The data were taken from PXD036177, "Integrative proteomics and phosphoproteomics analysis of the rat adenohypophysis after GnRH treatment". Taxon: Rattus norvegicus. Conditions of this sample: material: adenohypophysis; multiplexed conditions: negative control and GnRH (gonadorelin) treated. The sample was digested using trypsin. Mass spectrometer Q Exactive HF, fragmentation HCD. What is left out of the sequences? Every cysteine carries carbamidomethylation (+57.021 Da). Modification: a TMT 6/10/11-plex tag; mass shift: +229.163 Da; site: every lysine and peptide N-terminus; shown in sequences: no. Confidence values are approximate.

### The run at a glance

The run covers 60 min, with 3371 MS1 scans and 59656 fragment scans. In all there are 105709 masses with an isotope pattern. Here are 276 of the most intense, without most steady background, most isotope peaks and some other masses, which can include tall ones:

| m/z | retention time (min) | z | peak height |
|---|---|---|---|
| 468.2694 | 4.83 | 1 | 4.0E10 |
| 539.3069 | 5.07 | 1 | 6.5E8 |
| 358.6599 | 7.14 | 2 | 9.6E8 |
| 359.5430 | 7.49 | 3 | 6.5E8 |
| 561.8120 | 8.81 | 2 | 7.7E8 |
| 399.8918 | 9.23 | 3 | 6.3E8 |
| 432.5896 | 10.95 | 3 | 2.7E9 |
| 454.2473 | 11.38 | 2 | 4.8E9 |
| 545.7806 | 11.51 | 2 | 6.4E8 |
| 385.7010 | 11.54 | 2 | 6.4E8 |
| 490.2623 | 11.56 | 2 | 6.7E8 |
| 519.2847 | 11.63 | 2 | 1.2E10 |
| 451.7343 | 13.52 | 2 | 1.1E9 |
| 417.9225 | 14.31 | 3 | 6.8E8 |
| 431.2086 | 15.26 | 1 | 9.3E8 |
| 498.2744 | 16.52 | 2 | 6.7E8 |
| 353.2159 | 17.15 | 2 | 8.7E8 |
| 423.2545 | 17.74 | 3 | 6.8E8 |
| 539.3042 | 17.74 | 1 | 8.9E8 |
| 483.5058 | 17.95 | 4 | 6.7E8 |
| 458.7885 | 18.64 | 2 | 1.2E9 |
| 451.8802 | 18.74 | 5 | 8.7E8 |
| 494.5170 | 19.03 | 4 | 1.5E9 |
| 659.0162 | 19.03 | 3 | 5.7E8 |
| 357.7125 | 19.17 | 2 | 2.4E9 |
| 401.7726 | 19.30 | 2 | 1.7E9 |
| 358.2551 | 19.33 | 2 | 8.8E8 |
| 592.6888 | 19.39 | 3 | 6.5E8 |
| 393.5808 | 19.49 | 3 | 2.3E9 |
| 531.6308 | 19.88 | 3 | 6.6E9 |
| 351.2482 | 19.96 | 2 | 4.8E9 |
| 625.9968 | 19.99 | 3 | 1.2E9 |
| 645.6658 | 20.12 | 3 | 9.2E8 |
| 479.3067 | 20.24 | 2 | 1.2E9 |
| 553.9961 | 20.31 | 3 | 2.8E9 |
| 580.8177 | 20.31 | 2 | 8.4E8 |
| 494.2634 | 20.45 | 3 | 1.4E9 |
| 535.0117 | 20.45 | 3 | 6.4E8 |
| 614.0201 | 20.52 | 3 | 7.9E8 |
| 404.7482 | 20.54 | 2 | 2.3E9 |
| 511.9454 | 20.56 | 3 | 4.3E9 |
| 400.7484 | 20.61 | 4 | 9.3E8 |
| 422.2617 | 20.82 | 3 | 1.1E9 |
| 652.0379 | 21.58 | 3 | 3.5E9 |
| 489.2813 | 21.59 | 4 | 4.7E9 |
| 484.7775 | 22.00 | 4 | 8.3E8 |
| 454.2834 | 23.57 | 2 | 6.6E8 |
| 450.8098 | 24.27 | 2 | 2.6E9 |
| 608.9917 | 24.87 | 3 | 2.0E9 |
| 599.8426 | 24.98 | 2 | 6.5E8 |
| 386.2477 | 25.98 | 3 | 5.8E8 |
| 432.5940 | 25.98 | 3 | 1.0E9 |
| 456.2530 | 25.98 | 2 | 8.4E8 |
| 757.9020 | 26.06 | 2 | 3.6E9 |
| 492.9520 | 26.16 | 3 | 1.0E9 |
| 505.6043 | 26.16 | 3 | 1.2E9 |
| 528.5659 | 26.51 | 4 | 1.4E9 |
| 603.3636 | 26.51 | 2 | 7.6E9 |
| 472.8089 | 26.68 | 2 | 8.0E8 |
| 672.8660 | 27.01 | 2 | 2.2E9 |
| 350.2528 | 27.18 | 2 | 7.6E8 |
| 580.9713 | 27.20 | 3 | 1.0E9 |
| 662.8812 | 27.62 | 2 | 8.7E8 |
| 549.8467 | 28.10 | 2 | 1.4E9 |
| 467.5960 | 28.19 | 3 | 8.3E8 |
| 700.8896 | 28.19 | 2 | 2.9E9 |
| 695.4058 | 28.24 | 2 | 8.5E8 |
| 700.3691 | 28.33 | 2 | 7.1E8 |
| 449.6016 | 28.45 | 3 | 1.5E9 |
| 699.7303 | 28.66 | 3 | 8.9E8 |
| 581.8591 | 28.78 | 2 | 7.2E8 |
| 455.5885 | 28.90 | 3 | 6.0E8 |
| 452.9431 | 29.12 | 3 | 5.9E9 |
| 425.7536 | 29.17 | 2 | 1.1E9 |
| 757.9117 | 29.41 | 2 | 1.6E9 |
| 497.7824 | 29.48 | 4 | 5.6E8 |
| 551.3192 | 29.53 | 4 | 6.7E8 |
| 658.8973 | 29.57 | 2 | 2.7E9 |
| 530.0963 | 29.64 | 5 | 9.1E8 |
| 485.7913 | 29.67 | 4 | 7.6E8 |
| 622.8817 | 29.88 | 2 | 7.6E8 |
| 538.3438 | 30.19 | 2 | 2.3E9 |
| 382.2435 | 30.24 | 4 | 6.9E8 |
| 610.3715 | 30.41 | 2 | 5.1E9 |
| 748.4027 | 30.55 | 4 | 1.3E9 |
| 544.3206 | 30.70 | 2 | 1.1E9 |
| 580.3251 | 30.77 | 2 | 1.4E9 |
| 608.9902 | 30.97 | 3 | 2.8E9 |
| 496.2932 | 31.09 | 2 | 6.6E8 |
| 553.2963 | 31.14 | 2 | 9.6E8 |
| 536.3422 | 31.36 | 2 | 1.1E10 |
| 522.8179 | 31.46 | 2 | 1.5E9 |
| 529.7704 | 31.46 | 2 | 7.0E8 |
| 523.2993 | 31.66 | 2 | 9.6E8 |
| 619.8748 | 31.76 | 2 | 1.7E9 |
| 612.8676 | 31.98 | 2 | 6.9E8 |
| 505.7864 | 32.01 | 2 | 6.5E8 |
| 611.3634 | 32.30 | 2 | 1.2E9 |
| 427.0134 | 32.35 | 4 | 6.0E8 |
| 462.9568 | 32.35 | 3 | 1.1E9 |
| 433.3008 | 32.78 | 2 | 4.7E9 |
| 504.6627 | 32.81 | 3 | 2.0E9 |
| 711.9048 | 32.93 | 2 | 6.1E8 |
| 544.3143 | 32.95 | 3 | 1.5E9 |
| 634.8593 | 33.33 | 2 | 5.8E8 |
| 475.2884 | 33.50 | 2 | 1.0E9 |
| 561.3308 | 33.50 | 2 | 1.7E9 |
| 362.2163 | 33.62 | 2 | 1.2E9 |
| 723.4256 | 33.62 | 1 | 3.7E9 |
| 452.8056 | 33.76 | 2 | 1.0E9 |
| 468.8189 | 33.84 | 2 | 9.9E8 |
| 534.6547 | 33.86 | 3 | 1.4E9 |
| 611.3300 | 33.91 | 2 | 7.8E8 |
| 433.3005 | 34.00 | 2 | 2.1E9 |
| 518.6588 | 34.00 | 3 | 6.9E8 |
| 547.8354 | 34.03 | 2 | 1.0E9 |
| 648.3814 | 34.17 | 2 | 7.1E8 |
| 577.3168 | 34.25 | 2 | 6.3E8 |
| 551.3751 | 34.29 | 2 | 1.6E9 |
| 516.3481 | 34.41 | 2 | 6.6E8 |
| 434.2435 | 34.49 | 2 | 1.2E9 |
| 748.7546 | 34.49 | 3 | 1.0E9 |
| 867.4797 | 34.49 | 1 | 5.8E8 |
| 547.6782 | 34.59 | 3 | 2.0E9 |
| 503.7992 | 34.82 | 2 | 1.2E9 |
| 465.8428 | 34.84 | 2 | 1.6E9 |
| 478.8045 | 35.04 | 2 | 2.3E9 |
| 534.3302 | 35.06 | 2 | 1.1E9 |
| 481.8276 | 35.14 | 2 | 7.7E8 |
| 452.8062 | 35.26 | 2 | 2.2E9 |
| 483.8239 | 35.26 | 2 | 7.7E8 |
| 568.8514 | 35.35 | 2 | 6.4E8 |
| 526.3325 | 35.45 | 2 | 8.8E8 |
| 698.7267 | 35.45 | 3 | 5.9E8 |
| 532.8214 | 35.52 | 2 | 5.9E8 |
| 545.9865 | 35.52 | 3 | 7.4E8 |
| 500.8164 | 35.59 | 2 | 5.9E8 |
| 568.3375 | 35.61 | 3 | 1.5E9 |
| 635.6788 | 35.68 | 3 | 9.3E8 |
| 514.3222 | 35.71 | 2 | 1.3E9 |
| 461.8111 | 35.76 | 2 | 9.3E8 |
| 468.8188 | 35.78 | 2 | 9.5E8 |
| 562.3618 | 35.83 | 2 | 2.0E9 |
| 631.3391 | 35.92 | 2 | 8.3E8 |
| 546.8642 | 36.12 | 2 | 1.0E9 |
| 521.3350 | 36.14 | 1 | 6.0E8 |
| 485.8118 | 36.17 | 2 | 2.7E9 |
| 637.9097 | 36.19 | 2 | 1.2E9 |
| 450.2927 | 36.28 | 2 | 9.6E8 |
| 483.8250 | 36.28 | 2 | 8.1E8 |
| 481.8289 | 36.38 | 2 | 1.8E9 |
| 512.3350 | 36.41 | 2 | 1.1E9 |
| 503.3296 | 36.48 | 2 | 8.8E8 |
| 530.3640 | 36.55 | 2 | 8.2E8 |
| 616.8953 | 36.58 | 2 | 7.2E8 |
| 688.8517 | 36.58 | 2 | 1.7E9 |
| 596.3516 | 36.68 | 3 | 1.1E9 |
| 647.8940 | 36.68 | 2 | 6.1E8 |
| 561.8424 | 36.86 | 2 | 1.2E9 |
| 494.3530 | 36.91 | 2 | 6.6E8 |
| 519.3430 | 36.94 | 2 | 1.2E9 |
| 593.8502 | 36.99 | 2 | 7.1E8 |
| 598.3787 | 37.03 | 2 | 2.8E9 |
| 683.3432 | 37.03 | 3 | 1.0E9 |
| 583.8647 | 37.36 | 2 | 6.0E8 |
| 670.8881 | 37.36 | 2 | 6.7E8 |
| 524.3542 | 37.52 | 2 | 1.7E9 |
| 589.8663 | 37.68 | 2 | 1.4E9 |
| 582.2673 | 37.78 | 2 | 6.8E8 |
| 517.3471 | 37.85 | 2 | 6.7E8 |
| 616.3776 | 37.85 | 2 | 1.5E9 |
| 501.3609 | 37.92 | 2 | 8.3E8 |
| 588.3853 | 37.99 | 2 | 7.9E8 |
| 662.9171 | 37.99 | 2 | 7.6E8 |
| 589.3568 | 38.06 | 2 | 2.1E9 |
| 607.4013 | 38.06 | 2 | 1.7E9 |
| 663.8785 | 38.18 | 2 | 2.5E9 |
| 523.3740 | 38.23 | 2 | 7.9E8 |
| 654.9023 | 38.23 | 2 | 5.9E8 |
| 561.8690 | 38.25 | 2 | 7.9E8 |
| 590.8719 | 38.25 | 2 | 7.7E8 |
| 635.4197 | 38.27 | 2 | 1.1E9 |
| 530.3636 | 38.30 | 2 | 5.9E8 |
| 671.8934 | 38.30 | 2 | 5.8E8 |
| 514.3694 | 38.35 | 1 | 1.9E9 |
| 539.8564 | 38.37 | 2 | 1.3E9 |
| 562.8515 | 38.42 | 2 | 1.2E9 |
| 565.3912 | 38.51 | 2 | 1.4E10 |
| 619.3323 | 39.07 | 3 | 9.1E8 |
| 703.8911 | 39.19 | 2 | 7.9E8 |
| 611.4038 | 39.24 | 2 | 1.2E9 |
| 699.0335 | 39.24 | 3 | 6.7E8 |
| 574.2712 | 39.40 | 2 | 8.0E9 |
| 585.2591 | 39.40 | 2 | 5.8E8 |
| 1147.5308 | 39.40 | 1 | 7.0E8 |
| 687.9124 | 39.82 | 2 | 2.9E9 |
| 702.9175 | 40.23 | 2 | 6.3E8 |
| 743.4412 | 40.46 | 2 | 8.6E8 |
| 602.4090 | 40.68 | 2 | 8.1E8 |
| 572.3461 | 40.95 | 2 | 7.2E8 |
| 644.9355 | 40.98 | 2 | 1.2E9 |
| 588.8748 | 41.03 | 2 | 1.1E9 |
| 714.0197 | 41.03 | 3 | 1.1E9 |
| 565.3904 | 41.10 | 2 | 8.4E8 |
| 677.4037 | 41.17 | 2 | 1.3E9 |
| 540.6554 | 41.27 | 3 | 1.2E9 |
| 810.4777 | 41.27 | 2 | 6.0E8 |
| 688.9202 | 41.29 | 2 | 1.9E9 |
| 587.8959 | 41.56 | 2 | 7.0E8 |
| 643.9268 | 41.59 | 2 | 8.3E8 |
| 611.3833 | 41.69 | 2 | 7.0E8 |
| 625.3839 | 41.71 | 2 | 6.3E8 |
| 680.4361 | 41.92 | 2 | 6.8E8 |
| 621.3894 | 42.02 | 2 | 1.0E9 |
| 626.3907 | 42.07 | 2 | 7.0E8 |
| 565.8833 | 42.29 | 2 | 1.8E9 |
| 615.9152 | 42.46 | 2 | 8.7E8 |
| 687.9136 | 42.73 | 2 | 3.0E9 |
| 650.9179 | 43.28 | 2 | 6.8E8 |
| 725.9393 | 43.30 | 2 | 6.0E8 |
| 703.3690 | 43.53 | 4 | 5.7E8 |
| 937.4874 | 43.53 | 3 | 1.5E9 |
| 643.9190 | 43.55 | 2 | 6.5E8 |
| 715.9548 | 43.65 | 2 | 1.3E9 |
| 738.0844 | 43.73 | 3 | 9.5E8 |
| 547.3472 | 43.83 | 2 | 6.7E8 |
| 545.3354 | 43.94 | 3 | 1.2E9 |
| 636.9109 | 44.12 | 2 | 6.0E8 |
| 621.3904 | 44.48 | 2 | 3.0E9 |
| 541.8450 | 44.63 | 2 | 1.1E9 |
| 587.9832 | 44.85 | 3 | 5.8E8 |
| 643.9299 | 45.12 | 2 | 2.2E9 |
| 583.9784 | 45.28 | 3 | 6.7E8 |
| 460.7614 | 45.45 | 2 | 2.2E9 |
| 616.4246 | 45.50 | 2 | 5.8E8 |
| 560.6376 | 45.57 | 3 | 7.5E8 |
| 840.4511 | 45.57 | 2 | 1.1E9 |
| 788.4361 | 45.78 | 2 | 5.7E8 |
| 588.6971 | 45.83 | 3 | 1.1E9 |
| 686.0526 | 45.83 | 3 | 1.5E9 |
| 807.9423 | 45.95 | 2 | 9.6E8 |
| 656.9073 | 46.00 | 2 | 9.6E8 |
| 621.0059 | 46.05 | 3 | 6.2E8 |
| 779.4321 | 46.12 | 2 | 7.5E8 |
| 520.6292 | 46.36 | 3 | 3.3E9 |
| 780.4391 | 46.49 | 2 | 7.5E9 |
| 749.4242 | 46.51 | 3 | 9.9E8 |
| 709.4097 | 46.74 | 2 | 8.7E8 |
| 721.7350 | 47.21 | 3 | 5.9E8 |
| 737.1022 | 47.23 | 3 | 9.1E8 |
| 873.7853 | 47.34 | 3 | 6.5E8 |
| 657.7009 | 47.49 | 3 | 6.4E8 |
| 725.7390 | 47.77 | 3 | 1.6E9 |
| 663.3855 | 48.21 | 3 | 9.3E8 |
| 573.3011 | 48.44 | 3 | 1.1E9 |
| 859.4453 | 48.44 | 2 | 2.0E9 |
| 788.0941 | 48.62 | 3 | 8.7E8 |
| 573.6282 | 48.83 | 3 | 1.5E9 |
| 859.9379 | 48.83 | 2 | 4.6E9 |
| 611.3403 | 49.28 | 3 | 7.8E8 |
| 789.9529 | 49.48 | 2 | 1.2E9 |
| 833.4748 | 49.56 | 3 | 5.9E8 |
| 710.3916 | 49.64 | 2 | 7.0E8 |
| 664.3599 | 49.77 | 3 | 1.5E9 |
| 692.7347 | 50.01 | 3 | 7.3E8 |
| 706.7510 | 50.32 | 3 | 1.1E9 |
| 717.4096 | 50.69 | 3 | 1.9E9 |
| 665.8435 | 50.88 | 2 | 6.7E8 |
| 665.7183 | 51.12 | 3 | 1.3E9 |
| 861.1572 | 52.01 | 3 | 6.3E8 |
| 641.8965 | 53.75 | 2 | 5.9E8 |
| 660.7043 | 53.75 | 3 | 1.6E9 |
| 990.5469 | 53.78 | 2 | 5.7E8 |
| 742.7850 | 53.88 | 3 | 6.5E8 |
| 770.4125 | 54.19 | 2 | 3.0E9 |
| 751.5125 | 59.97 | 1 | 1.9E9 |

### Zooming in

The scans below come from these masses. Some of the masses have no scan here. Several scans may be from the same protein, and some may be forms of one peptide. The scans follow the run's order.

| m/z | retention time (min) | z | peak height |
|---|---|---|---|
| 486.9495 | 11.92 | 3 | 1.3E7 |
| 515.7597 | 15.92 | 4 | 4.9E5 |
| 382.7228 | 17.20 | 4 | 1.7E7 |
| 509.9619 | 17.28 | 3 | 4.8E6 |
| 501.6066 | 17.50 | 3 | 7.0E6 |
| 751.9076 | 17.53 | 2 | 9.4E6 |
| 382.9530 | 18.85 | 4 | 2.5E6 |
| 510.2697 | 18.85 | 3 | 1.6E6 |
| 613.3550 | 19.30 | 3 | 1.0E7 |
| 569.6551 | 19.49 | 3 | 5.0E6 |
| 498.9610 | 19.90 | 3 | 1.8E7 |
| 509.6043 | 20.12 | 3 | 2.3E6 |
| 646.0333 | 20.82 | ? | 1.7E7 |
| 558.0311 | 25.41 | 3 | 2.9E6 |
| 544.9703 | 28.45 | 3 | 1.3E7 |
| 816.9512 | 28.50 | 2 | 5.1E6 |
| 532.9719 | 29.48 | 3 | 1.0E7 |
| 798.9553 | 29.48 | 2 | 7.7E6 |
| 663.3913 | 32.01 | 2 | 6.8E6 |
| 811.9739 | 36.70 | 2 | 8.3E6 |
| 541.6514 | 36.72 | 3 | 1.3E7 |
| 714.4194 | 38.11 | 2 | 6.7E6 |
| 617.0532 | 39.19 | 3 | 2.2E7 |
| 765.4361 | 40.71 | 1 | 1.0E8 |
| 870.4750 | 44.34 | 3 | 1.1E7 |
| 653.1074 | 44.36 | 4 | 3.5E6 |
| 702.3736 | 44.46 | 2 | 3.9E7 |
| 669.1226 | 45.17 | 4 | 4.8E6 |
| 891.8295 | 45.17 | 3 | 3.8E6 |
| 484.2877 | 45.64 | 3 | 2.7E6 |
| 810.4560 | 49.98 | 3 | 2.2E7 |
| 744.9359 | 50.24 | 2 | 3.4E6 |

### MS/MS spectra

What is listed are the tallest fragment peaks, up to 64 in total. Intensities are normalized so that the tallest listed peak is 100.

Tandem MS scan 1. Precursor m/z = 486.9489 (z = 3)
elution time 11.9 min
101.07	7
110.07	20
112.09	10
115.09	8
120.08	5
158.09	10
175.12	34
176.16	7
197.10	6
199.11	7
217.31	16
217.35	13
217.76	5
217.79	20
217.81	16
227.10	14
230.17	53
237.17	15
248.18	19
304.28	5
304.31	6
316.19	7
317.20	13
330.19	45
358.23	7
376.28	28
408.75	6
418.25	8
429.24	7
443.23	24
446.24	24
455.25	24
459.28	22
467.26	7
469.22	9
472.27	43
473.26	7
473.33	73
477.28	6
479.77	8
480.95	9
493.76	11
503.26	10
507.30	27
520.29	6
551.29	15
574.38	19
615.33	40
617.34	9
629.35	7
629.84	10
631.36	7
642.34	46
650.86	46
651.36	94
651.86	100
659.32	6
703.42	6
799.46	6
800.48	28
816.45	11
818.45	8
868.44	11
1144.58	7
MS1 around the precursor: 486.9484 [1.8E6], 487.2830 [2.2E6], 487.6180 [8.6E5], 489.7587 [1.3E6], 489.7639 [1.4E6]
Peak assignments:
mz,ion
376.28,y1 +K
473.33,y2 +P
237.17,y2 2+
574.38,y3 +T
703.42,y4 +E
800.48,y5 +P
507.30,y7 2+ +GR
317.20,b1 +S
446.24,b2 +E
503.26,b3 +G
330.19,b4 2+ +R
443.23,b6 2+ +PE
493.76,b7 2+ +T
642.34,b4-NH3
868.44,b6-NH3
418.25,a2
480.95,p-H2O 3+
112.09,R-NH3 immonium
230.17,cleaved tag
Candidate: SEGRPETPK
Estimated probability: 99%
Alternatives: none found
Protein: Nipped-B protein (Nipbl, A0A0G2K0J4)

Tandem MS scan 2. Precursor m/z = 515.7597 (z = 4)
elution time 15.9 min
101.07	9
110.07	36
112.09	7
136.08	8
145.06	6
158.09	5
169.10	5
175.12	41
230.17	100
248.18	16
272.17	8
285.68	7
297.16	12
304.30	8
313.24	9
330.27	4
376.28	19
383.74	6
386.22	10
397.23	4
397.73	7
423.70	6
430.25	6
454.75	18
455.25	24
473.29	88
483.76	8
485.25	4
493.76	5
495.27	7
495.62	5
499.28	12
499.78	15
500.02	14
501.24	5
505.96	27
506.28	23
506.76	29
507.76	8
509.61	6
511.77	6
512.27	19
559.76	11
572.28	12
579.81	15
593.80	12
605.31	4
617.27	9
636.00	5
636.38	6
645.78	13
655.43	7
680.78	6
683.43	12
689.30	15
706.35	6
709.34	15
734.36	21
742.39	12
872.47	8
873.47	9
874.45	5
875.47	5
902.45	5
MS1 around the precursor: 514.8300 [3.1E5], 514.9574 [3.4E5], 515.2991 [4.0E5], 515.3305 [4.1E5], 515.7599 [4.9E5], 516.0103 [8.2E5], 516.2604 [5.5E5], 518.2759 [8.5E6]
Peak assignments:
mz,ion
175.12,y1 +R
272.17,y2 +P
386.22,y3 +N
501.24,y4 +D
572.28,y5 +A
709.34,y6 +H
423.70,y7 2+ +H
559.76,y10 2+ +SAN
617.27,y11 2+ +N[Deamidated]
645.78,y12 2+ +G
689.30,y13 2+ +S
473.29,b3 +VSG
683.43,b5 +PL
158.09,y1-NH3
680.78,y13-NH3 2+
110.07,H immonium
112.09,R-NH3 immonium
230.17,cleaved tag
Candidate: VSGPLSGN[Deamidated]SANHHADNPR
Estimated probability: 85%
Alternatives: VSGPLSGNSAN[Deamidated]HHADNPR, 10%
Protein: Nipped-B protein (Nipbl, A0A0G2K0J4)

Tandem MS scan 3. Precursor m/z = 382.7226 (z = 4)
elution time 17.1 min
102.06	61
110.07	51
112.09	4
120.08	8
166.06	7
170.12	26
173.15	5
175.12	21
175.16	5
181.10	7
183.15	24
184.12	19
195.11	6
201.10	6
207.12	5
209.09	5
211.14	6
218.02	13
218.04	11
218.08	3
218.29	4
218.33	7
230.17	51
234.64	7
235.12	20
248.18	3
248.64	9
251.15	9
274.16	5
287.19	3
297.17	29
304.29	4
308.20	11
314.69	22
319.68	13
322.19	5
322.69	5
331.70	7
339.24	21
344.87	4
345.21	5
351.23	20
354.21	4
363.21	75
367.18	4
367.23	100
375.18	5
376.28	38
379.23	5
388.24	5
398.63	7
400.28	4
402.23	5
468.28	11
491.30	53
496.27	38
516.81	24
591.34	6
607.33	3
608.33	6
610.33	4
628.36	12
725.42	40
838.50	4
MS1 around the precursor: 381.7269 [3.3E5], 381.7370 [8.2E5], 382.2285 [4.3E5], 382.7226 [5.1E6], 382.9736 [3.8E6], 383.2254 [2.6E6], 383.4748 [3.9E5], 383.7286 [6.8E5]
Peak assignments:
mz,ion
376.28,y1 +K
491.30,y2 +D
628.36,y3 +H
314.69,y3 2+
725.42,y4 +P
363.21,y4 2+
838.50,y5 +I
468.28,y6 2+ +P
234.64,y6 4+
516.81,y7 2+ +P
344.87,y7 3+
367.23,b1 +H
184.12,b1 2+
496.27,b2 +E
248.64,b2 2+
297.17,b3 2+ +P
402.23,b5 2+ +PI
354.21,y4-H2O 2+
339.24,a1
183.15,internal PI-CO
195.11,internal PP
207.12,internal PH-CO
211.14,internal PI
235.12,internal PH
308.20,internal PPI
102.06,E immonium
110.07,H immonium
230.17,cleaved tag
Candidate: HEPPIPHDK
Estimated probability: 99%
Alternatives: none found
Protein: Solute carrier family 38 member 10 (Slc38a10, E9PT23)

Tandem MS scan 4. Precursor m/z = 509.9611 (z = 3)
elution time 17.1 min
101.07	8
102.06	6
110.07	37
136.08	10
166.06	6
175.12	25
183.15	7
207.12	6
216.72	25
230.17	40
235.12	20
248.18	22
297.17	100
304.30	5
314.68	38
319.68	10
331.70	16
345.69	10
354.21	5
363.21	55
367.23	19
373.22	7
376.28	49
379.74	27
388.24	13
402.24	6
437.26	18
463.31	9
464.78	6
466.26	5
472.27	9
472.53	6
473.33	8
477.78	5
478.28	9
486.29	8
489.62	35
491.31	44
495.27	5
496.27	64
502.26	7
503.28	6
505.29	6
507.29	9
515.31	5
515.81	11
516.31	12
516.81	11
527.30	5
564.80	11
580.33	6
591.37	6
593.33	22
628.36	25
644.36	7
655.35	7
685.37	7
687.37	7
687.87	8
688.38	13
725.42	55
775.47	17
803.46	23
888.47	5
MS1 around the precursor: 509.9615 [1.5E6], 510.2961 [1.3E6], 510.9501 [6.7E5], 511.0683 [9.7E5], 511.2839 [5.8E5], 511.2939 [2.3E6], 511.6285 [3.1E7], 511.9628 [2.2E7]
Same neutral mass as scan 3, in a different charge state and at about the same time. Recurring here: that scan's b5 2+, y1, y2, y3, y3 2+, y4, y4 2+ and y7 2+.
Peak assignments:
mz,ion
376.28,y1 +K
491.31,y2 +D
628.36,y3 +H
314.68,y3 2+
725.42,y4 +P
363.21,y4 2+
516.81,y7 2+ +PPI
367.23,b1 +H
496.27,b2 +E
593.33,b3 +P
297.17,b3 2+
345.69,b4 2+ +P
803.46,b5 +I
402.24,b5 2+
354.21,y4-H2O 2+
775.47,a5
207.12,internal PH-CO
235.12,internal PH
102.06,E immonium
110.07,H immonium
230.17,cleaved tag
Candidate: HEPPIPHDK
Estimated probability: 99%
Alternatives: none found
Protein: Solute carrier family 38 member 10 (Slc38a10, E9PT23)

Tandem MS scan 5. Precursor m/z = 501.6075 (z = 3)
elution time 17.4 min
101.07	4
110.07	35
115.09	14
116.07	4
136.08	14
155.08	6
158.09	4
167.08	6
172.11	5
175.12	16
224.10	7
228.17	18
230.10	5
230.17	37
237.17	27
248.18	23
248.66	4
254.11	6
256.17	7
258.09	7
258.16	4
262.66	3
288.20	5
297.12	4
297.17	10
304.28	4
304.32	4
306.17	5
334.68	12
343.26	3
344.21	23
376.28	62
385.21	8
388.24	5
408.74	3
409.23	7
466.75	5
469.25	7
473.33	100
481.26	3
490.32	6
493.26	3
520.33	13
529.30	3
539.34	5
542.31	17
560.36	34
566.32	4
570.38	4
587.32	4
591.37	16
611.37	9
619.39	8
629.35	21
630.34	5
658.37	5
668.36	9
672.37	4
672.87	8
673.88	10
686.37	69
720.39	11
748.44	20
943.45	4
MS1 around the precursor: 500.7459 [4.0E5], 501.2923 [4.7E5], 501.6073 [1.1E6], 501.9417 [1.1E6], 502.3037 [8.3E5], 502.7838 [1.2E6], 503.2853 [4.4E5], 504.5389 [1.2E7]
Peak assignments:
mz,ion
376.28,y1 +K
473.33,y2 +P
237.17,y2 2+
560.36,y3 +S
720.39,y4 +C
409.23,y5 2+ +P
481.26,y7 2+ +SG
344.21,b1 +N
542.31,b3 +PT
629.35,b4 +S
686.37,b5 +G
943.45,b7 +PC
668.36,b5-H2O
155.08,internal GP
230.10,internal PC-CO
258.09,internal PC
230.17,cleaved tag
Candidate: NPTSGPCSPK
Estimated probability: 99%
Alternatives: none found
Protein: Complement C4 (C4, P08649)

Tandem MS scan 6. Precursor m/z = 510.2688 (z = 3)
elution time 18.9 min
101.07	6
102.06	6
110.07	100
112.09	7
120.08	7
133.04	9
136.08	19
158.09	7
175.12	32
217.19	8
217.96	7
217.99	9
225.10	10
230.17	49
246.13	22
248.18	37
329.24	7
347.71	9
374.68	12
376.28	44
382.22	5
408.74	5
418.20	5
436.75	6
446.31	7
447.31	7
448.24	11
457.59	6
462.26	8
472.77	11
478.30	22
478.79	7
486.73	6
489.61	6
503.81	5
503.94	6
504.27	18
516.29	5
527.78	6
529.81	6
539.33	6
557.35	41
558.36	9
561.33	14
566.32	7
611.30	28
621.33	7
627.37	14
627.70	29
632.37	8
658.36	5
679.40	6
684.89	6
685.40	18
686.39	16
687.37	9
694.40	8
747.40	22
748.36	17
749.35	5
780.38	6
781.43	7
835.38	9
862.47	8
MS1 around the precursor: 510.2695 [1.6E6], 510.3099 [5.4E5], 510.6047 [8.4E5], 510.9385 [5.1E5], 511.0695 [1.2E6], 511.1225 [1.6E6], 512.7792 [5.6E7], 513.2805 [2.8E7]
Peak assignments:
mz,ion
175.12,y1 +R
448.24,y3 +LC
611.30,y4 +Y
748.36,y5 +H
374.68,y5 2+
835.38,y6 +S
418.20,y6 2+
486.73,y7 2+ +H
329.24,b1 +V
557.35,b3 +ID
694.40,b4 +H
347.71,b4 2+
781.43,b5 +S
158.09,y1-NH3
539.33,b3-H2O
382.22,b5-H2O 2+
504.27,p-H2O 3+
110.07,H immonium
112.09,R-NH3 immonium
133.04,C(cam) immonium
136.08,Y immonium
230.17,cleaved tag
Candidate: VIDHSHYLCR
Estimated probability: 99%
Alternatives: none found
Protein: BTB/POZ domain-containing protein 9 (Btbd9, Q5PQR3)

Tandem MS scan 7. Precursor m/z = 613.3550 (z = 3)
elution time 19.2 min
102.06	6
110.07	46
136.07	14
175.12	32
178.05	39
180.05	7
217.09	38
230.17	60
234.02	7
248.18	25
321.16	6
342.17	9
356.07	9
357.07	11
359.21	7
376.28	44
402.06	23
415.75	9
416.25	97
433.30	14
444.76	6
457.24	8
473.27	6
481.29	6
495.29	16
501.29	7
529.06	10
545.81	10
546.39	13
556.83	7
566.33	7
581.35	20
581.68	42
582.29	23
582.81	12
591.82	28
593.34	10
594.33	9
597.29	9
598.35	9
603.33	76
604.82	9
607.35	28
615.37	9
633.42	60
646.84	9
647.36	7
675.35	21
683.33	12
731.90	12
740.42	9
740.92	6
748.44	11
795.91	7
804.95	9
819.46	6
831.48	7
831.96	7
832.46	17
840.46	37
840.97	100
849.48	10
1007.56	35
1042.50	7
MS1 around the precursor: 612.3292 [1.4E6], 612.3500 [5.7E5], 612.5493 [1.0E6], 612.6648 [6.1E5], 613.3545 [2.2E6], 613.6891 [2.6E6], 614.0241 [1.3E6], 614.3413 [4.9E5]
Peak assignments:
mz,ion
376.28,y1 +K
546.39,y3 +GI
633.42,y4 +S
748.44,y5 +D
849.48,y6 +T
1007.56,y8 +GT
740.42,y10 2+ +KD
359.21,b1 +E
416.25,b3 2+ +KD
444.76,b4 2+ +G
495.29,b5 2+ +T
545.81,b6 2+ +T
603.33,b7 2+ +D
646.84,b8 2+ +S
675.35,b9 2+ +G
731.90,b10 2+ +I
832.46,y6-NH3
594.33,b7-H2O 2+
607.35,p-H2O 3+
102.06,E immonium
230.17,cleaved tag
Candidate: EKDGTTDSGIK
Estimated probability: 99%
Alternatives: none found
Protein: Pre-mRNA-splicing factor RBM22 (Rbm22, Q4V7D7)

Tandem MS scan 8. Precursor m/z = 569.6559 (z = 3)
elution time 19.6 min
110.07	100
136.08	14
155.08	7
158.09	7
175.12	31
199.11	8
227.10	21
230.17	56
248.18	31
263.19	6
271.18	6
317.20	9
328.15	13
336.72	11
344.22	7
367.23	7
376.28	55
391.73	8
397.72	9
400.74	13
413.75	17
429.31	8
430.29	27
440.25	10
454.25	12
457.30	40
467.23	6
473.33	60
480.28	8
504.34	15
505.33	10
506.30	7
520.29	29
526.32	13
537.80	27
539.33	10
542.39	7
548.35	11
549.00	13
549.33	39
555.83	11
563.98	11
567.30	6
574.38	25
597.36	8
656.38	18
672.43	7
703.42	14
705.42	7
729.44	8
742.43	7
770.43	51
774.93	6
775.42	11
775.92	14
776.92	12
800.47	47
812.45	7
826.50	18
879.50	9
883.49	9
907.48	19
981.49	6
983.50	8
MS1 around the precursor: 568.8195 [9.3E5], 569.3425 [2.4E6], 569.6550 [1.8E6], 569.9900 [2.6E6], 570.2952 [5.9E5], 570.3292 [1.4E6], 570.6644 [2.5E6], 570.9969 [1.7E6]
Peak assignments:
mz,ion
376.28,y1 +K
473.33,y2 +P
574.38,y3 +T
703.42,y4 +E
800.47,y5 +P
400.74,y5 2+
317.20,b1 +S
430.29,b2 +I
656.38,b4 +PE
770.43,b5 +N
907.48,b6 +H
454.25,b6 2+
567.30,b8 2+ +PE
391.73,y5-H2O 2+
742.43,a5
879.50,a6
563.98,p-NH3 3+
199.11,internal TP
227.10,internal PE
328.15,internal PET
110.07,H immonium
230.17,cleaved tag
Candidate: SIPENHPETPK
Estimated probability: 99%
Alternatives: none found
Protein: Nipped-B protein (Nipbl, A0A0G2K0J4)

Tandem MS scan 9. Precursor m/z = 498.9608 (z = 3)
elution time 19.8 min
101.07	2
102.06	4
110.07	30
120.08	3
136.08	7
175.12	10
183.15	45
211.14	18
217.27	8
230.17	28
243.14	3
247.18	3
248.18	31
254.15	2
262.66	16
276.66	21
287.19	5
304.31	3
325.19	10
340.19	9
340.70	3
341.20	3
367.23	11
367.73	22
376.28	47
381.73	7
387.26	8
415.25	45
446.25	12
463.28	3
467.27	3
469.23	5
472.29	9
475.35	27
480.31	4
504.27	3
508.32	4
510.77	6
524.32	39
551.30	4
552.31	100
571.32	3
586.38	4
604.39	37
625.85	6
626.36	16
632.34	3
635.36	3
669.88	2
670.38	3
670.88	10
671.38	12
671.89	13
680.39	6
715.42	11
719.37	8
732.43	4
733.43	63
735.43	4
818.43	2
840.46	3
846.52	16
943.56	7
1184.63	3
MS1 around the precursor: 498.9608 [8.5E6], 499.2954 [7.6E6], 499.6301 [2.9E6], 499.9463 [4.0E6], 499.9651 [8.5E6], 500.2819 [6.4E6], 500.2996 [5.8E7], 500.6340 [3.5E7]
Peak assignments:
mz,ion
376.28,y1 +K
475.35,y2 +V
604.39,y3 +E
733.43,y4 +E
846.52,y5 +L
943.56,y6 +P
472.29,y6 2+
287.19,b1 +G
415.25,b2 +Q
552.31,b3 +H
276.66,b3 2+
325.19,b4 2+ +P
381.73,b5 2+ +L
446.25,b6 2+ +E
510.77,b7 2+ +E
586.38,y3-H2O
715.42,y4-H2O
463.28,y6-H2O 2+
632.34,b4-NH3
551.30,b8-H2O 2+
387.26,a2
524.32,a3
183.15,internal PL-CO
211.14,internal PL
243.14,internal LE
340.19,internal PLE
469.23,internal PLEE
101.07,Q immonium
102.06,E immonium
110.07,H immonium
230.17,cleaved tag
Candidate: GQHPLEEVK
Estimated probability: 99%
Alternatives: none found
Protein: Solute carrier family 38 member 10 (Slc38a10, E9PT23)
Likely co-fragmented peptide: HIAEVSQEVTR [z=3] - y1 175.12, b2 480.31, y4 504.27, b4 680.39, y6 719.37, y7 818.43

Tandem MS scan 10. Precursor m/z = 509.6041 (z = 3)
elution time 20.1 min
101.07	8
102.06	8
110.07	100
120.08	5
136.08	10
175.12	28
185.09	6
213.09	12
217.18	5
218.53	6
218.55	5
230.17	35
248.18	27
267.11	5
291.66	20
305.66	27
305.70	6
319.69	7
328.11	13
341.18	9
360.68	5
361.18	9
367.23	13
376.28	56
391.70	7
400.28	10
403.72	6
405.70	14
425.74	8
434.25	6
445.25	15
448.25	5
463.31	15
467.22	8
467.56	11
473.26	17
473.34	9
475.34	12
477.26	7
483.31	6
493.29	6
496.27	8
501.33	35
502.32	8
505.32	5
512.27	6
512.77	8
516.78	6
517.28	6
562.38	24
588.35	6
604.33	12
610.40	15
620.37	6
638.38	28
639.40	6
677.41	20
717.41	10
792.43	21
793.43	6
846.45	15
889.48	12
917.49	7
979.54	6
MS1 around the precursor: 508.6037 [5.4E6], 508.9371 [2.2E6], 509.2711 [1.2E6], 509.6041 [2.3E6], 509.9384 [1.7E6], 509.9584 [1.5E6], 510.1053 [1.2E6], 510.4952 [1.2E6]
Peak assignments:
mz,ion
175.12,y1 +R
604.33,y5
717.41,y6 +I
846.45,y7 +E
917.49,y8 +A
473.26,b2 +EN
305.66,b3 2+ +H
341.18,b4 2+ +A
405.70,b5 2+ +E
101.07,Q immonium
102.06,E immonium
110.07,H immonium
230.17,cleaved tag
Candidate: ENHAEIMQAVR
Estimated probability: 99%
Alternatives: none found
Protein: BTB/POZ domain-containing protein 9 (Btbd9, Q5PQR3)
Likely co-fragmented peptide: GLTHPDDSVK [z=3] - y1 376.28, b2 400.28, y2 475.34, b3 501.33, y3 562.38, b4 638.38, y4 677.41, y5 792.43, y6 889.48

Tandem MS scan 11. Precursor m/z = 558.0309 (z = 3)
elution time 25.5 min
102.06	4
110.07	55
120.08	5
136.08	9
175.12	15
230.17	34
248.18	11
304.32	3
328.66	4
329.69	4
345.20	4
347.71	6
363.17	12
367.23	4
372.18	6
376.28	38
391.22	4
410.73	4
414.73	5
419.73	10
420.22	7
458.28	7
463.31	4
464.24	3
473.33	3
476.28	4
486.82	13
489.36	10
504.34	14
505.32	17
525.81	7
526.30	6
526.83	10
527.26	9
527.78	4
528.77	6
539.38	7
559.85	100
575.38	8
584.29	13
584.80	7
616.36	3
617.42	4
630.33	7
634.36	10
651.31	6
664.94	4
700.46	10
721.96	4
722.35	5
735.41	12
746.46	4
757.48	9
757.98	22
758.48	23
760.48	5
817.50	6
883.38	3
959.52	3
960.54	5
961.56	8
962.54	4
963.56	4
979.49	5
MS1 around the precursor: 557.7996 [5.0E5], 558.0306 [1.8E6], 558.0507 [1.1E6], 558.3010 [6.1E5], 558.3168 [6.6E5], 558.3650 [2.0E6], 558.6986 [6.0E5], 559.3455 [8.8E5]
Peak assignments:
mz,ion
376.28,y1 +K
700.46,y4 +PQV
664.94,y8 2+
486.82,b5 2+
526.83,b6-NH3 2+
230.17,cleaved tag
Candidate: NASLKPQVK
Estimated probability: 55%
Alternatives: anything else, 45%
Protein: Zinc finger protein 318 (Zfp318, F1M0H0), if the peptide is right

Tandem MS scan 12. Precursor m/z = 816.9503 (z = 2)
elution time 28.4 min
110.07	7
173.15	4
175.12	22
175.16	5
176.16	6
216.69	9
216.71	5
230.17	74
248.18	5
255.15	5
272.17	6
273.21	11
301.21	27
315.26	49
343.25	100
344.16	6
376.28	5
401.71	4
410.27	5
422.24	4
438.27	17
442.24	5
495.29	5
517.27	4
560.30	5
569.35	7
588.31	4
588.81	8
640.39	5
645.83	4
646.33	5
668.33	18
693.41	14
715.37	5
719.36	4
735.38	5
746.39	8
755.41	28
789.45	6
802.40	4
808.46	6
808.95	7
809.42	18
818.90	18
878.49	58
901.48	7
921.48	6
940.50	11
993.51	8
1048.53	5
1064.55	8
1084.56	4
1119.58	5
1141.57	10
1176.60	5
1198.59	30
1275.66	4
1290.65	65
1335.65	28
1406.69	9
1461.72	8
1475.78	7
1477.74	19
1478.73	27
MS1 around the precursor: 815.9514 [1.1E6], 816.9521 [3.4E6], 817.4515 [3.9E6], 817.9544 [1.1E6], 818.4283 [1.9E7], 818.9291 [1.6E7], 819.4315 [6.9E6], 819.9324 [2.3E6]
Peak assignments:
mz,ion
175.12,y1 +R
272.17,y2 +P
693.41,y6
878.49,y8 +GQ
993.51,y9 +N[Deamidated]
1064.55,y10 +A
1290.65,y12 +PE
645.83,y12 2+
343.25,b1 +I
569.35,b3 +PE
640.39,b4 +A
755.41,b5 +N[Deamidated]
940.50,b7 +GQ
255.15,y2-NH3
315.26,a1
422.24,internal QPPV
230.17,cleaved tag
646.33,y12 2+ isotope
Candidate: IPEAN[Deamidated]GQPPVQPR
Estimated probability: 99%
Alternatives: none found
Protein: Solute carrier family 38 member 10 (Slc38a10, E9PT23)

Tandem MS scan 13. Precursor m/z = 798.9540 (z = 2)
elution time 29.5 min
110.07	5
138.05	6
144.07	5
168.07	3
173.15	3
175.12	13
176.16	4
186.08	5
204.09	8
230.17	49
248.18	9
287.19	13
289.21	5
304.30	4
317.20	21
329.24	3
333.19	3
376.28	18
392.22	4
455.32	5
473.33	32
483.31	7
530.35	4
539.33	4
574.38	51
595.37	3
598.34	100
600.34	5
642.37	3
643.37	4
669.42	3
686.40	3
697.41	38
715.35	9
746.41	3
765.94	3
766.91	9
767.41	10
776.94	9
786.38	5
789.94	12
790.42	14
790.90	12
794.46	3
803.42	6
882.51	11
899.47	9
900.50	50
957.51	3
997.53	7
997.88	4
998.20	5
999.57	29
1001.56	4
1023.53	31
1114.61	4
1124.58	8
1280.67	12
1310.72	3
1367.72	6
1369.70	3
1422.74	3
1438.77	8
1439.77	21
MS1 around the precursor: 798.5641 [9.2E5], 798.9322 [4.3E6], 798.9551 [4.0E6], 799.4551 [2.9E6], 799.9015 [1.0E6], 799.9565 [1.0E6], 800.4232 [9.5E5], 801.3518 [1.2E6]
Peak assignments:
mz,ion
376.28,y1 +K
473.33,y2 +P
574.38,y3 +T
900.50,y7
999.57,y8 +V
1114.61,y9 +D
1310.72,y11 +PV
287.19,b1 +G
483.31,b3 +PV
598.34,b4 +D
697.41,b5 +V
794.46,b6 +P
1023.53,b9 +GGD
1124.58,b10 +T
455.32,a3
669.42,a5
789.94,p-H2O 2+
230.17,cleaved tag
Candidate: GPVDVPGGDTPK
Estimated probability: 99%
Alternatives: none found
Protein: Solute carrier family 38 member 10 (Slc38a10, E9PT23)

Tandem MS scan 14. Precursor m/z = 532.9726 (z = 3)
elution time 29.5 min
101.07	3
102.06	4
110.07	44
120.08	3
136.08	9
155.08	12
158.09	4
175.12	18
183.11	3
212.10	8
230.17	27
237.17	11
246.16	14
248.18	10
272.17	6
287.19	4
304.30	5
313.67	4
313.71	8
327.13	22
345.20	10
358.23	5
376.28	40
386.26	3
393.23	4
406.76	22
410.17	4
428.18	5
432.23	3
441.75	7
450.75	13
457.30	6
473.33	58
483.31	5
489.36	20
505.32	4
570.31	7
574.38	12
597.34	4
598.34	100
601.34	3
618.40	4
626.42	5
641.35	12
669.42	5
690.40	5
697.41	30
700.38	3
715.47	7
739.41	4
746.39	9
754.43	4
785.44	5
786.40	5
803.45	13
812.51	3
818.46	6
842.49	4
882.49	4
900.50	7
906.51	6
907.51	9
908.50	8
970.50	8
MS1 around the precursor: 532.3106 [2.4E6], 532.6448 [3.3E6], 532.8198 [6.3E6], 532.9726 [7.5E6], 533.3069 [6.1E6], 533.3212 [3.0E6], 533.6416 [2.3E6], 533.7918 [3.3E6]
The same neutral mass as scan 13, in a different charge state and at about the same time. Recurring here: scan 13's b1, b3, b4, b5, y1, y2, y3 and y7.
Peak assignments:
mz,ion
376.28,y1 +K
473.33,y2 +P
237.17,y2 2+
574.38,y3 +T
803.45,y6 +GGD
900.50,y7 +P
450.75,y7 2+
287.19,b1 +G
483.31,b3 +PV
598.34,b4 +D
697.41,b5 +V
785.44,y6-H2O
393.23,y6-H2O 2+
882.49,y7-H2O
441.75,y7-H2O 2+
669.42,a5
155.08,internal PG
212.10,internal PGG
327.13,internal PGGD
428.18,internal PGGDT
230.17,cleaved tag
Candidate: GPVDVPGGDTPK
Estimated probability: 99%
Alternatives: none found
Protein: Solute carrier family 38 member 10 (Slc38a10, E9PT23)

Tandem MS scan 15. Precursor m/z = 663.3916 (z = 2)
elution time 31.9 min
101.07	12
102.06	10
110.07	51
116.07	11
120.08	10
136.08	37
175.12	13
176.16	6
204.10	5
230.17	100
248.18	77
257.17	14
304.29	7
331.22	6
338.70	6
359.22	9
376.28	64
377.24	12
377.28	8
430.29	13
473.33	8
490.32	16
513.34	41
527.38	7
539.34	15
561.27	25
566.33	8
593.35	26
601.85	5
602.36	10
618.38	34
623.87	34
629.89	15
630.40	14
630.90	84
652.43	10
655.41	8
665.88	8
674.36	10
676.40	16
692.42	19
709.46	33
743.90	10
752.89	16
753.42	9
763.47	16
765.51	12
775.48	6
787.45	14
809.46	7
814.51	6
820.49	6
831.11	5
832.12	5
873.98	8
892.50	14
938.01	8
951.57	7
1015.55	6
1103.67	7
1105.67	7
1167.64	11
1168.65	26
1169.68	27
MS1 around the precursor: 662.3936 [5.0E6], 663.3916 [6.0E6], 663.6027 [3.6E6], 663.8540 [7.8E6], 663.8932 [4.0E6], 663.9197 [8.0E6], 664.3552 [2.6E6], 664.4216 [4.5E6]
Peak assignments:
mz,ion
376.28,y1 +K
539.34,y2 +Y
652.43,y3 +I
765.51,y4 +I
359.22,b1 +E
561.27,b3 +SD
674.36,b4 +I
787.45,b5 +I
331.22,a1
102.06,E immonium
136.08,Y immonium
230.17,cleaved tag
Candidate: ESDIIYK
Estimated probability: 95%
Alternatives: none found
Protein: Nipped-B protein (Nipbl, A0A0G2K0J4)

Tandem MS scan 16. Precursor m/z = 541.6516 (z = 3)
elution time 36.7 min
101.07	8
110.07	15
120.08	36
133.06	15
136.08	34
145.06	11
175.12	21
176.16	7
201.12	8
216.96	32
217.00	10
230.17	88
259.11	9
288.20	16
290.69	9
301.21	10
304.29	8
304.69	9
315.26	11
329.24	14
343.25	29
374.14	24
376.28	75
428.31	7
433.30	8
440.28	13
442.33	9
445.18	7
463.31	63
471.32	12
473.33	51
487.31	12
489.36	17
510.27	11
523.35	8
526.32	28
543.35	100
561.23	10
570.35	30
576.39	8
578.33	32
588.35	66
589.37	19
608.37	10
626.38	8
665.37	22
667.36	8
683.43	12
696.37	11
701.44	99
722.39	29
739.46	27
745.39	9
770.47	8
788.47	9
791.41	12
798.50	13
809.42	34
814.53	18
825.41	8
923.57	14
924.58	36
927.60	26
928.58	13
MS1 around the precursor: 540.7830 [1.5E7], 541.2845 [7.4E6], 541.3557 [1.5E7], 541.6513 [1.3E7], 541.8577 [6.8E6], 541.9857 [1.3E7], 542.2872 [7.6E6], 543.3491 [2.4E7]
Peak assignments:
mz,ion
376.28,y1 +K
463.31,y2 +S
578.33,y3 +D
665.37,y4 +S
722.39,y5 +G
809.42,y6 +S
329.24,b1 +V
487.31,b3 +SA
588.35,b4 +T
701.44,b5 +L
814.53,b6 +L
791.41,y6-H2O
570.35,b4-H2O
683.43,b5-H2O
230.17,cleaved tag
Candidate: VSATLLSGSDSK
Estimated probability: 99%
Alternatives: none found
Protein: Complement C4 (C4, P08649)
Likely co-fragmented peptide: APQFQESVTSFR [z=3] - y1 175.12, y4 510.27, b3 526.32, y6 696.37, y7 825.41

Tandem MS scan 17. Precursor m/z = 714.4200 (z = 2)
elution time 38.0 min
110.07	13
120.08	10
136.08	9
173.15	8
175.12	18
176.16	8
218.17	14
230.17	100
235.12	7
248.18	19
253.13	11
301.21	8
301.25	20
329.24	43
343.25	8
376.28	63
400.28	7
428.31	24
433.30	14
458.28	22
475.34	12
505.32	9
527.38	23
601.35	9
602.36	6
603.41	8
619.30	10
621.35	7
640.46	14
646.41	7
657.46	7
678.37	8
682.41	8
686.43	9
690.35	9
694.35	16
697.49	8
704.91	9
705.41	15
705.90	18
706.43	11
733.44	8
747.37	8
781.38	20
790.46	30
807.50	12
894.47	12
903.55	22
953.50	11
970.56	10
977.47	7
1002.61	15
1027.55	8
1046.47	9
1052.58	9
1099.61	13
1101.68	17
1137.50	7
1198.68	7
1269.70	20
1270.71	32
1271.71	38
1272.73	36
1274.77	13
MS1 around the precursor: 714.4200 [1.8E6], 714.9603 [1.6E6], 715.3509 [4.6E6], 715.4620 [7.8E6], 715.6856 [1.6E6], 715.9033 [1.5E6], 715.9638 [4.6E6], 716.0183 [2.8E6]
Peak assignments:
mz,ion
376.28,y1 +K
475.34,y2 +V
603.41,y3 +Q
807.50,y5 +GF
970.56,y6 +Y
1099.61,y7 +E
329.24,b1 +V
458.28,b2 +E
621.35,b3 +Y
678.37,b4 +G
953.50,b6 +FQ
1052.58,b7 +V
733.44,y4-NH3
790.46,y5-NH3
301.25,a1
705.41,p-H2O 2+
705.90,p-NH3 2+
120.08,F immonium
136.08,Y immonium
230.17,cleaved tag
Candidate: VEYGFQVK
Estimated probability: 99%
Alternatives: none found
Protein: Complement C4 (C4, P08649)

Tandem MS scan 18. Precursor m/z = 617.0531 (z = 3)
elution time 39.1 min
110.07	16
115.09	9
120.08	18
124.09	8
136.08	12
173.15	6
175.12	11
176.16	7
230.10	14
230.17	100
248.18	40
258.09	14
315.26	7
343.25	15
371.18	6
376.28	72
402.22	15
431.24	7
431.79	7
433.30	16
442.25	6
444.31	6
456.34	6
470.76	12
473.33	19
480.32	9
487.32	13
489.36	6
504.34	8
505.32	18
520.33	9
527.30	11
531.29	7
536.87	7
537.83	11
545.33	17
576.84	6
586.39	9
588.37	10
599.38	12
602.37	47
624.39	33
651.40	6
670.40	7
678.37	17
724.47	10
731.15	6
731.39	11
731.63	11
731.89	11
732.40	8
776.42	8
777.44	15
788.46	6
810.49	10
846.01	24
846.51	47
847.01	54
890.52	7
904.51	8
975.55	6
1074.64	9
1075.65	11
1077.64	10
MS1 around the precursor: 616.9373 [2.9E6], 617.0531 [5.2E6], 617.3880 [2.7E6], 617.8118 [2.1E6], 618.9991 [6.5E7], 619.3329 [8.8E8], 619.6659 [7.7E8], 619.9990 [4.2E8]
Peak assignments:
mz,ion
376.28,y1 +K
505.32,y2 +E
602.37,y3 +P
480.32,y4 2+ +K
536.87,y5 2+ +L
586.39,y6 2+ +V
724.47,y8 2+ +YL
402.22,b2 +GD
678.37,b4 +YL
777.44,b5 +V
890.52,b6 +L
624.39,b7 2+ +K
136.08,Y immonium
230.17,cleaved tag
Candidate: GDYLVLKPEK
Estimated probability: 99%
Alternatives: none found
Protein: L-2-hydroxyglutarate dehydrogenase, mitochondrial (L2hgdh, D3ZVS2)

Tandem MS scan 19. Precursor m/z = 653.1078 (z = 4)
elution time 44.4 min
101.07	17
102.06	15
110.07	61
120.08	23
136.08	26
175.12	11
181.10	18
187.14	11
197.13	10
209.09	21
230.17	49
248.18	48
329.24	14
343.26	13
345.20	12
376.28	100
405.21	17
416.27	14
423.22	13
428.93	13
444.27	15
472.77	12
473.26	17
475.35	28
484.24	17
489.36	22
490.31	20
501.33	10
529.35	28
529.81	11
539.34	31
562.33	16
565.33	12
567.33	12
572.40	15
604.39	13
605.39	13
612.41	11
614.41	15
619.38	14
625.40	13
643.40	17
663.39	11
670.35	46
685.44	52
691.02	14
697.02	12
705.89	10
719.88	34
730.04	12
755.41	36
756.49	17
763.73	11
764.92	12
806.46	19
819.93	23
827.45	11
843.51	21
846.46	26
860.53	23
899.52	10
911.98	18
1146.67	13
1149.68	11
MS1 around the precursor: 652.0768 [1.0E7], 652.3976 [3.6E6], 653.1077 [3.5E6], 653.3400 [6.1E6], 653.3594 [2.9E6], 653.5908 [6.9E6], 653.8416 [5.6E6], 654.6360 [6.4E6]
Peak assignments:
mz,ion
175.12,y1 +R
416.27,y3 +QL
529.35,y4 +L
685.44,y6 +GV
756.49,y7 +A
843.51,y8 +S
343.26,b1 +L
670.35,b11 2+
719.88,b12 2+ +V
755.41,b13 2+ +A
819.93,b14 2+ +E
101.07,Q immonium
102.06,E immonium
110.07,H immonium
120.08,F immonium
230.17,cleaved tag
Candidate: LAQGFGVDHGQVAEQSAGVLQLR
Estimated probability: 99%
Alternatives: none found
Protein: Malonyl-CoA decarboxylase, mitochondrial (Mlycd, Q920F5)

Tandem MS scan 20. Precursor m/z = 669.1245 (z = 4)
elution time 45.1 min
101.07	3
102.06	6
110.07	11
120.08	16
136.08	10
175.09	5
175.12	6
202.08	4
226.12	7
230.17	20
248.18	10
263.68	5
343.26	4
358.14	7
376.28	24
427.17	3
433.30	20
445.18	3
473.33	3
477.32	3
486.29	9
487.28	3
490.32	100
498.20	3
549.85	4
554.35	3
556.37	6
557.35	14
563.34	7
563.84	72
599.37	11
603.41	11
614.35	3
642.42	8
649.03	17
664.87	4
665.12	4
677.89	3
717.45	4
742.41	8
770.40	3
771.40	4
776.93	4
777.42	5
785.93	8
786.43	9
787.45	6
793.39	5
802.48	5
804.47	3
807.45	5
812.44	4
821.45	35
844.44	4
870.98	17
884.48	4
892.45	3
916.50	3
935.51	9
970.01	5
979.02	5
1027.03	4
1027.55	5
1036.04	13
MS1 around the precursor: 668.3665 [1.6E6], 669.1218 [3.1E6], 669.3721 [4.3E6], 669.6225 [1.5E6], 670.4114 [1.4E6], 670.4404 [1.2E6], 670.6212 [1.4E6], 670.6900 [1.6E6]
Peak assignments:
mz,ion
376.28,y1 +K
433.30,y2 +G
490.32,y3 +G
603.41,y4 +I
717.45,y5 +N
804.47,y6 +S
486.29,b4
563.84,b7 2+ +PWK
677.89,b9 2+ +PM
742.41,b10 2+ +E
785.93,b11 2+ +S
821.45,b12 2+ +A
870.98,b13 2+ +V
935.51,b14 2+ +E
979.02,b15 2+ +S
1036.04,b16 2+ +N
787.45,y6-NH3
916.50,y7-NH3
776.93,b11-H2O 2+
777.42,b11-NH3 2+
812.44,b12-H2O 2+
970.01,b15-H2O 2+
1027.03,b16-H2O 2+
664.87,p-NH3 4+
202.08,internal SN
226.12,internal GAP
358.14,internal PME
445.18,internal PMES
102.06,E immonium
230.17,cleaved tag
665.12,p-NH3 4+ isotope
786.43,b11 2+ isotope
Candidate: AGGAPWKPMESAVESNIGGK
Estimated probability: 99%
Alternatives: none found
Protein: Solute carrier family 38 member 10 (Slc38a10, E9PT23)

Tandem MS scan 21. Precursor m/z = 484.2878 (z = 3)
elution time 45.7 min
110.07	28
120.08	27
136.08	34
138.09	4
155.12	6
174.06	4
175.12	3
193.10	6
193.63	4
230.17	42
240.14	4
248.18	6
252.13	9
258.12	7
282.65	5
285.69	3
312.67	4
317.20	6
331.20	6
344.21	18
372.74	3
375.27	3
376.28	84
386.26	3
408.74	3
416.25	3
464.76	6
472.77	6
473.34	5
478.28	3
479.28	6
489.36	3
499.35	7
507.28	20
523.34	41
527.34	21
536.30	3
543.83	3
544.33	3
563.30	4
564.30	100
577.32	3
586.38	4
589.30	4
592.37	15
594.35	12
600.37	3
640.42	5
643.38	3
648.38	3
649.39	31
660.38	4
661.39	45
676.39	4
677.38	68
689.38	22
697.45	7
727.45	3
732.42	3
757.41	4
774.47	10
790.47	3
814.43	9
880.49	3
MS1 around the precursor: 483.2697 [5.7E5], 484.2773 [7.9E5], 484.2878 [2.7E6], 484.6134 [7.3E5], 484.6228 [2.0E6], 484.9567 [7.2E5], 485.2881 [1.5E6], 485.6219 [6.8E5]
Peak assignments:
mz,ion
376.28,y1 +K
473.34,y2 +P
790.47,y5 +AVM[Oxidation]
317.20,b1 +S
661.39,b4 +RST
331.20,b4 2+
732.42,b5 +A
416.25,b6 2+ +V
643.38,b4-H2O
478.28,p-H2O 3+
230.17,cleaved tag
Candidate: SRSTAVM[Oxidation]PK
Estimated probability: 65%
Alternatives: anything else, 35%
Protein: S-phase cyclin A-associated protein in the ER (Scaper, A0ABK0M1U7), if the peptide is right

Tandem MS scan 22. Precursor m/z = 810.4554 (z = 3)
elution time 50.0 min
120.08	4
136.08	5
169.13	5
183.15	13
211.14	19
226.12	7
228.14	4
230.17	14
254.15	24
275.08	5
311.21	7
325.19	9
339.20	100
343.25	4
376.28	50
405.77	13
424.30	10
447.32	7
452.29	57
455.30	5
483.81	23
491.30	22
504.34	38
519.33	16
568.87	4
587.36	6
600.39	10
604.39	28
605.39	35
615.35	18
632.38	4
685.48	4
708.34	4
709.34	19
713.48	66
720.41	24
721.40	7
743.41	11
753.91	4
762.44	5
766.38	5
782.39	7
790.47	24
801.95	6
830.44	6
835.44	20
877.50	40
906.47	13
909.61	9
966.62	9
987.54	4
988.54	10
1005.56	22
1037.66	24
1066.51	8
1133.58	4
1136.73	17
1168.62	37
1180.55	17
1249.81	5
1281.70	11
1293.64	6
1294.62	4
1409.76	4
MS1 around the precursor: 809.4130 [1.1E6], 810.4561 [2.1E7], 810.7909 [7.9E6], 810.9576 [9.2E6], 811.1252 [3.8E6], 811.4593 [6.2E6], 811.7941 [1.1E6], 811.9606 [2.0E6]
Peak assignments:
mz,ion
376.28,y1 +K
447.32,y2 +A
504.34,y3 +G
605.39,y4 +T
720.41,y5 +N[Deamidated]
835.44,y6 +D
906.47,y7 +A
1066.51,y8 +C
1180.55,y9 +N
1293.64,y10 +I
343.25,b1 +I
600.39,b4 +SLG
713.48,b5 +L
909.61,b7 +PV
966.62,b8 +G
1037.66,b9 +A
1136.73,b10 +V
1249.81,b11 +I
685.48,a5
228.14,internal VGA
254.15,internal PVG
325.19,internal PVGA
230.17,cleaved tag
Candidate: ISLGLPVGAVINCADN[Deamidated]TGAK
Estimated probability: 99%
Alternatives: none found
Protein: Large ribosomal subunit protein uL14 (Rpl23, P62832)

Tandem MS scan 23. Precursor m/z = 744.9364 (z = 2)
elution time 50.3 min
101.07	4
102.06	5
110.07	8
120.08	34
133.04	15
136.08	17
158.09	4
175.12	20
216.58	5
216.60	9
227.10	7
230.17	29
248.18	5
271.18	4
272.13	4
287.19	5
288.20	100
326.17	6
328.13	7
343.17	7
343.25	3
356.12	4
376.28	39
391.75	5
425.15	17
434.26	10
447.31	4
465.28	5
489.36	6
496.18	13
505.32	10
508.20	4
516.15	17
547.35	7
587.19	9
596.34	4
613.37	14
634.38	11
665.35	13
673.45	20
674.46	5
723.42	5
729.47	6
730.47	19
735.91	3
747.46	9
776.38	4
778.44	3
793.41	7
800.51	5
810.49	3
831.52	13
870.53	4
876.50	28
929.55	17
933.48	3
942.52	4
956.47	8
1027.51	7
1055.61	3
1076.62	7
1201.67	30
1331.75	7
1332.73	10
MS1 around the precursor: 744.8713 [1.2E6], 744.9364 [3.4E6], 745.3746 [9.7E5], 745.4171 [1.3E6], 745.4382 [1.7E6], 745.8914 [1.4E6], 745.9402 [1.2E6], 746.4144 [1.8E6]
Peak assignments:
mz,ion
175.12,y1 +R
288.20,y2 +L
613.37,y5 +PLD
942.52,y8 +SIE
1055.61,y9 +L
287.19,b1 +G
434.26,b2 +F
547.35,b3 +L
634.38,b4 +S
747.46,b5 +I
876.50,b6 +E
1201.67,b9 +PLD
158.09,y1-NH3
271.18,y2-NH3
596.34,y5-NH3
326.17,internal PLD
102.06,E immonium
120.08,F immonium
230.17,cleaved tag
Candidate: GFLSIEPLDLR
Estimated probability: 99%
Alternatives: none found
Protein: Complement C4 (C4, P08649)

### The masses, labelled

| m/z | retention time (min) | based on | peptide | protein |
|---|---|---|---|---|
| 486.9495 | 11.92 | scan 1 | SEGRPETPK | Nipbl |
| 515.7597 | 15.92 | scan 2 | VSGPLSGN[Deamidated]SANHHADNPR (site uncertain) | Nipbl |
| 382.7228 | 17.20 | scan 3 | HEPPIPHDK | Slc38a10 |
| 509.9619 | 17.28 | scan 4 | HEPPIPHDK | Slc38a10 |
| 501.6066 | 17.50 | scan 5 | NPTSGPCSPK | C4 |
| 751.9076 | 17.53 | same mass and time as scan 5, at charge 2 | NPTSGPCSPK | C4 |
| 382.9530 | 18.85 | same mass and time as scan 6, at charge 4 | VIDHSHYLCR | Btbd9 |
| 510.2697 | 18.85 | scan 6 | VIDHSHYLCR | Btbd9 |
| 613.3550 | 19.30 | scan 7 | EKDGTTDSGIK | Rbm22 |
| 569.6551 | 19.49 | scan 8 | SIPENHPETPK | Nipbl |
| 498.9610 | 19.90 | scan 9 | GQHPLEEVK | Slc38a10 |
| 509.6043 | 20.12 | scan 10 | ENHAEIMQAVR | Btbd9 |
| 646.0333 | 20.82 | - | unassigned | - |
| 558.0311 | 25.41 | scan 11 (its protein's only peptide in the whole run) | NASLKPQVK (uncertain) | Zfp318, if the peptide is right (rests on one peptide) |
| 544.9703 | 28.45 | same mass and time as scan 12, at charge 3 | IPEAN[Deamidated]GQPPVQPR | Slc38a10 |
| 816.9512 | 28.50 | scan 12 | IPEAN[Deamidated]GQPPVQPR | Slc38a10 |
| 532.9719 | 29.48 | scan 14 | GPVDVPGGDTPK | Slc38a10 |
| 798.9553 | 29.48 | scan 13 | GPVDVPGGDTPK | Slc38a10 |
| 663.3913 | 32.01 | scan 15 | ESDIIYK | Nipbl |
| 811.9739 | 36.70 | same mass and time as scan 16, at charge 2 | VSATLLSGSDSK | C4 |
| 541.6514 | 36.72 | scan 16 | VSATLLSGSDSK | C4 |
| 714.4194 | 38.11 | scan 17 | VEYGFQVK | C4 |
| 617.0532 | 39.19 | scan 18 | GDYLVLKPEK | L2hgdh |
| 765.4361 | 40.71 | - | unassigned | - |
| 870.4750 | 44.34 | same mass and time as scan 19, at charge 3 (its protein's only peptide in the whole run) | LAQGFGVDHGQVAEQSAGVLQLR | Mlycd (rests on one peptide) |
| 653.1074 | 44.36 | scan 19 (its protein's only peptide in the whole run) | LAQGFGVDHGQVAEQSAGVLQLR | Mlycd (rests on one peptide) |
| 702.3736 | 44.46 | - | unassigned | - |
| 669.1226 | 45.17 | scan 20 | AGGAPWKPMESAVESNIGGK | Slc38a10 |
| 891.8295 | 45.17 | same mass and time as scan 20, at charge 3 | AGGAPWKPMESAVESNIGGK | Slc38a10 |
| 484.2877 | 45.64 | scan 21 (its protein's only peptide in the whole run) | SRSTAVM[Oxidation]PK (uncertain) | Scaper, if the peptide is right (rests on one peptide) |
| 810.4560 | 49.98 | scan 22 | ISLGLPVGAVINCADN[Deamidated]TGAK | Rpl23 |
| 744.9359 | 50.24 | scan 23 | GFLSIEPLDLR | C4 |

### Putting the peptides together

- Scans 1, 2, 8 and 15: 4 peptides of Nipped-B protein (Nipbl, A0A0G2K0J4). These scans cover residues 223-240, 591-601, 718-726 and 2762-2768 of its 2798 residues.
- Scans 3, 4, 9, 12, 13, 14 and 20: 5 peptides of Solute carrier family 38 member 10 (Slc38a10, E9PT23). These scans cover residues 461-472, 497-505, 575-587, 625-644 and 794-802 of its 1099 residues.
- Scans 5, 16, 17 and 23: 4 peptides of Complement C4 (C4, P08649). These scans cover residues 60-69, 403-414, 468-478 and 1616-1623 of its 1737 residues.
- Scans 6 and 10: 2 peptides of BTB/POZ domain-containing protein 9 (Btbd9, Q5PQR3). These scans cover residues 216-226 and 363-372 of its 612 residues.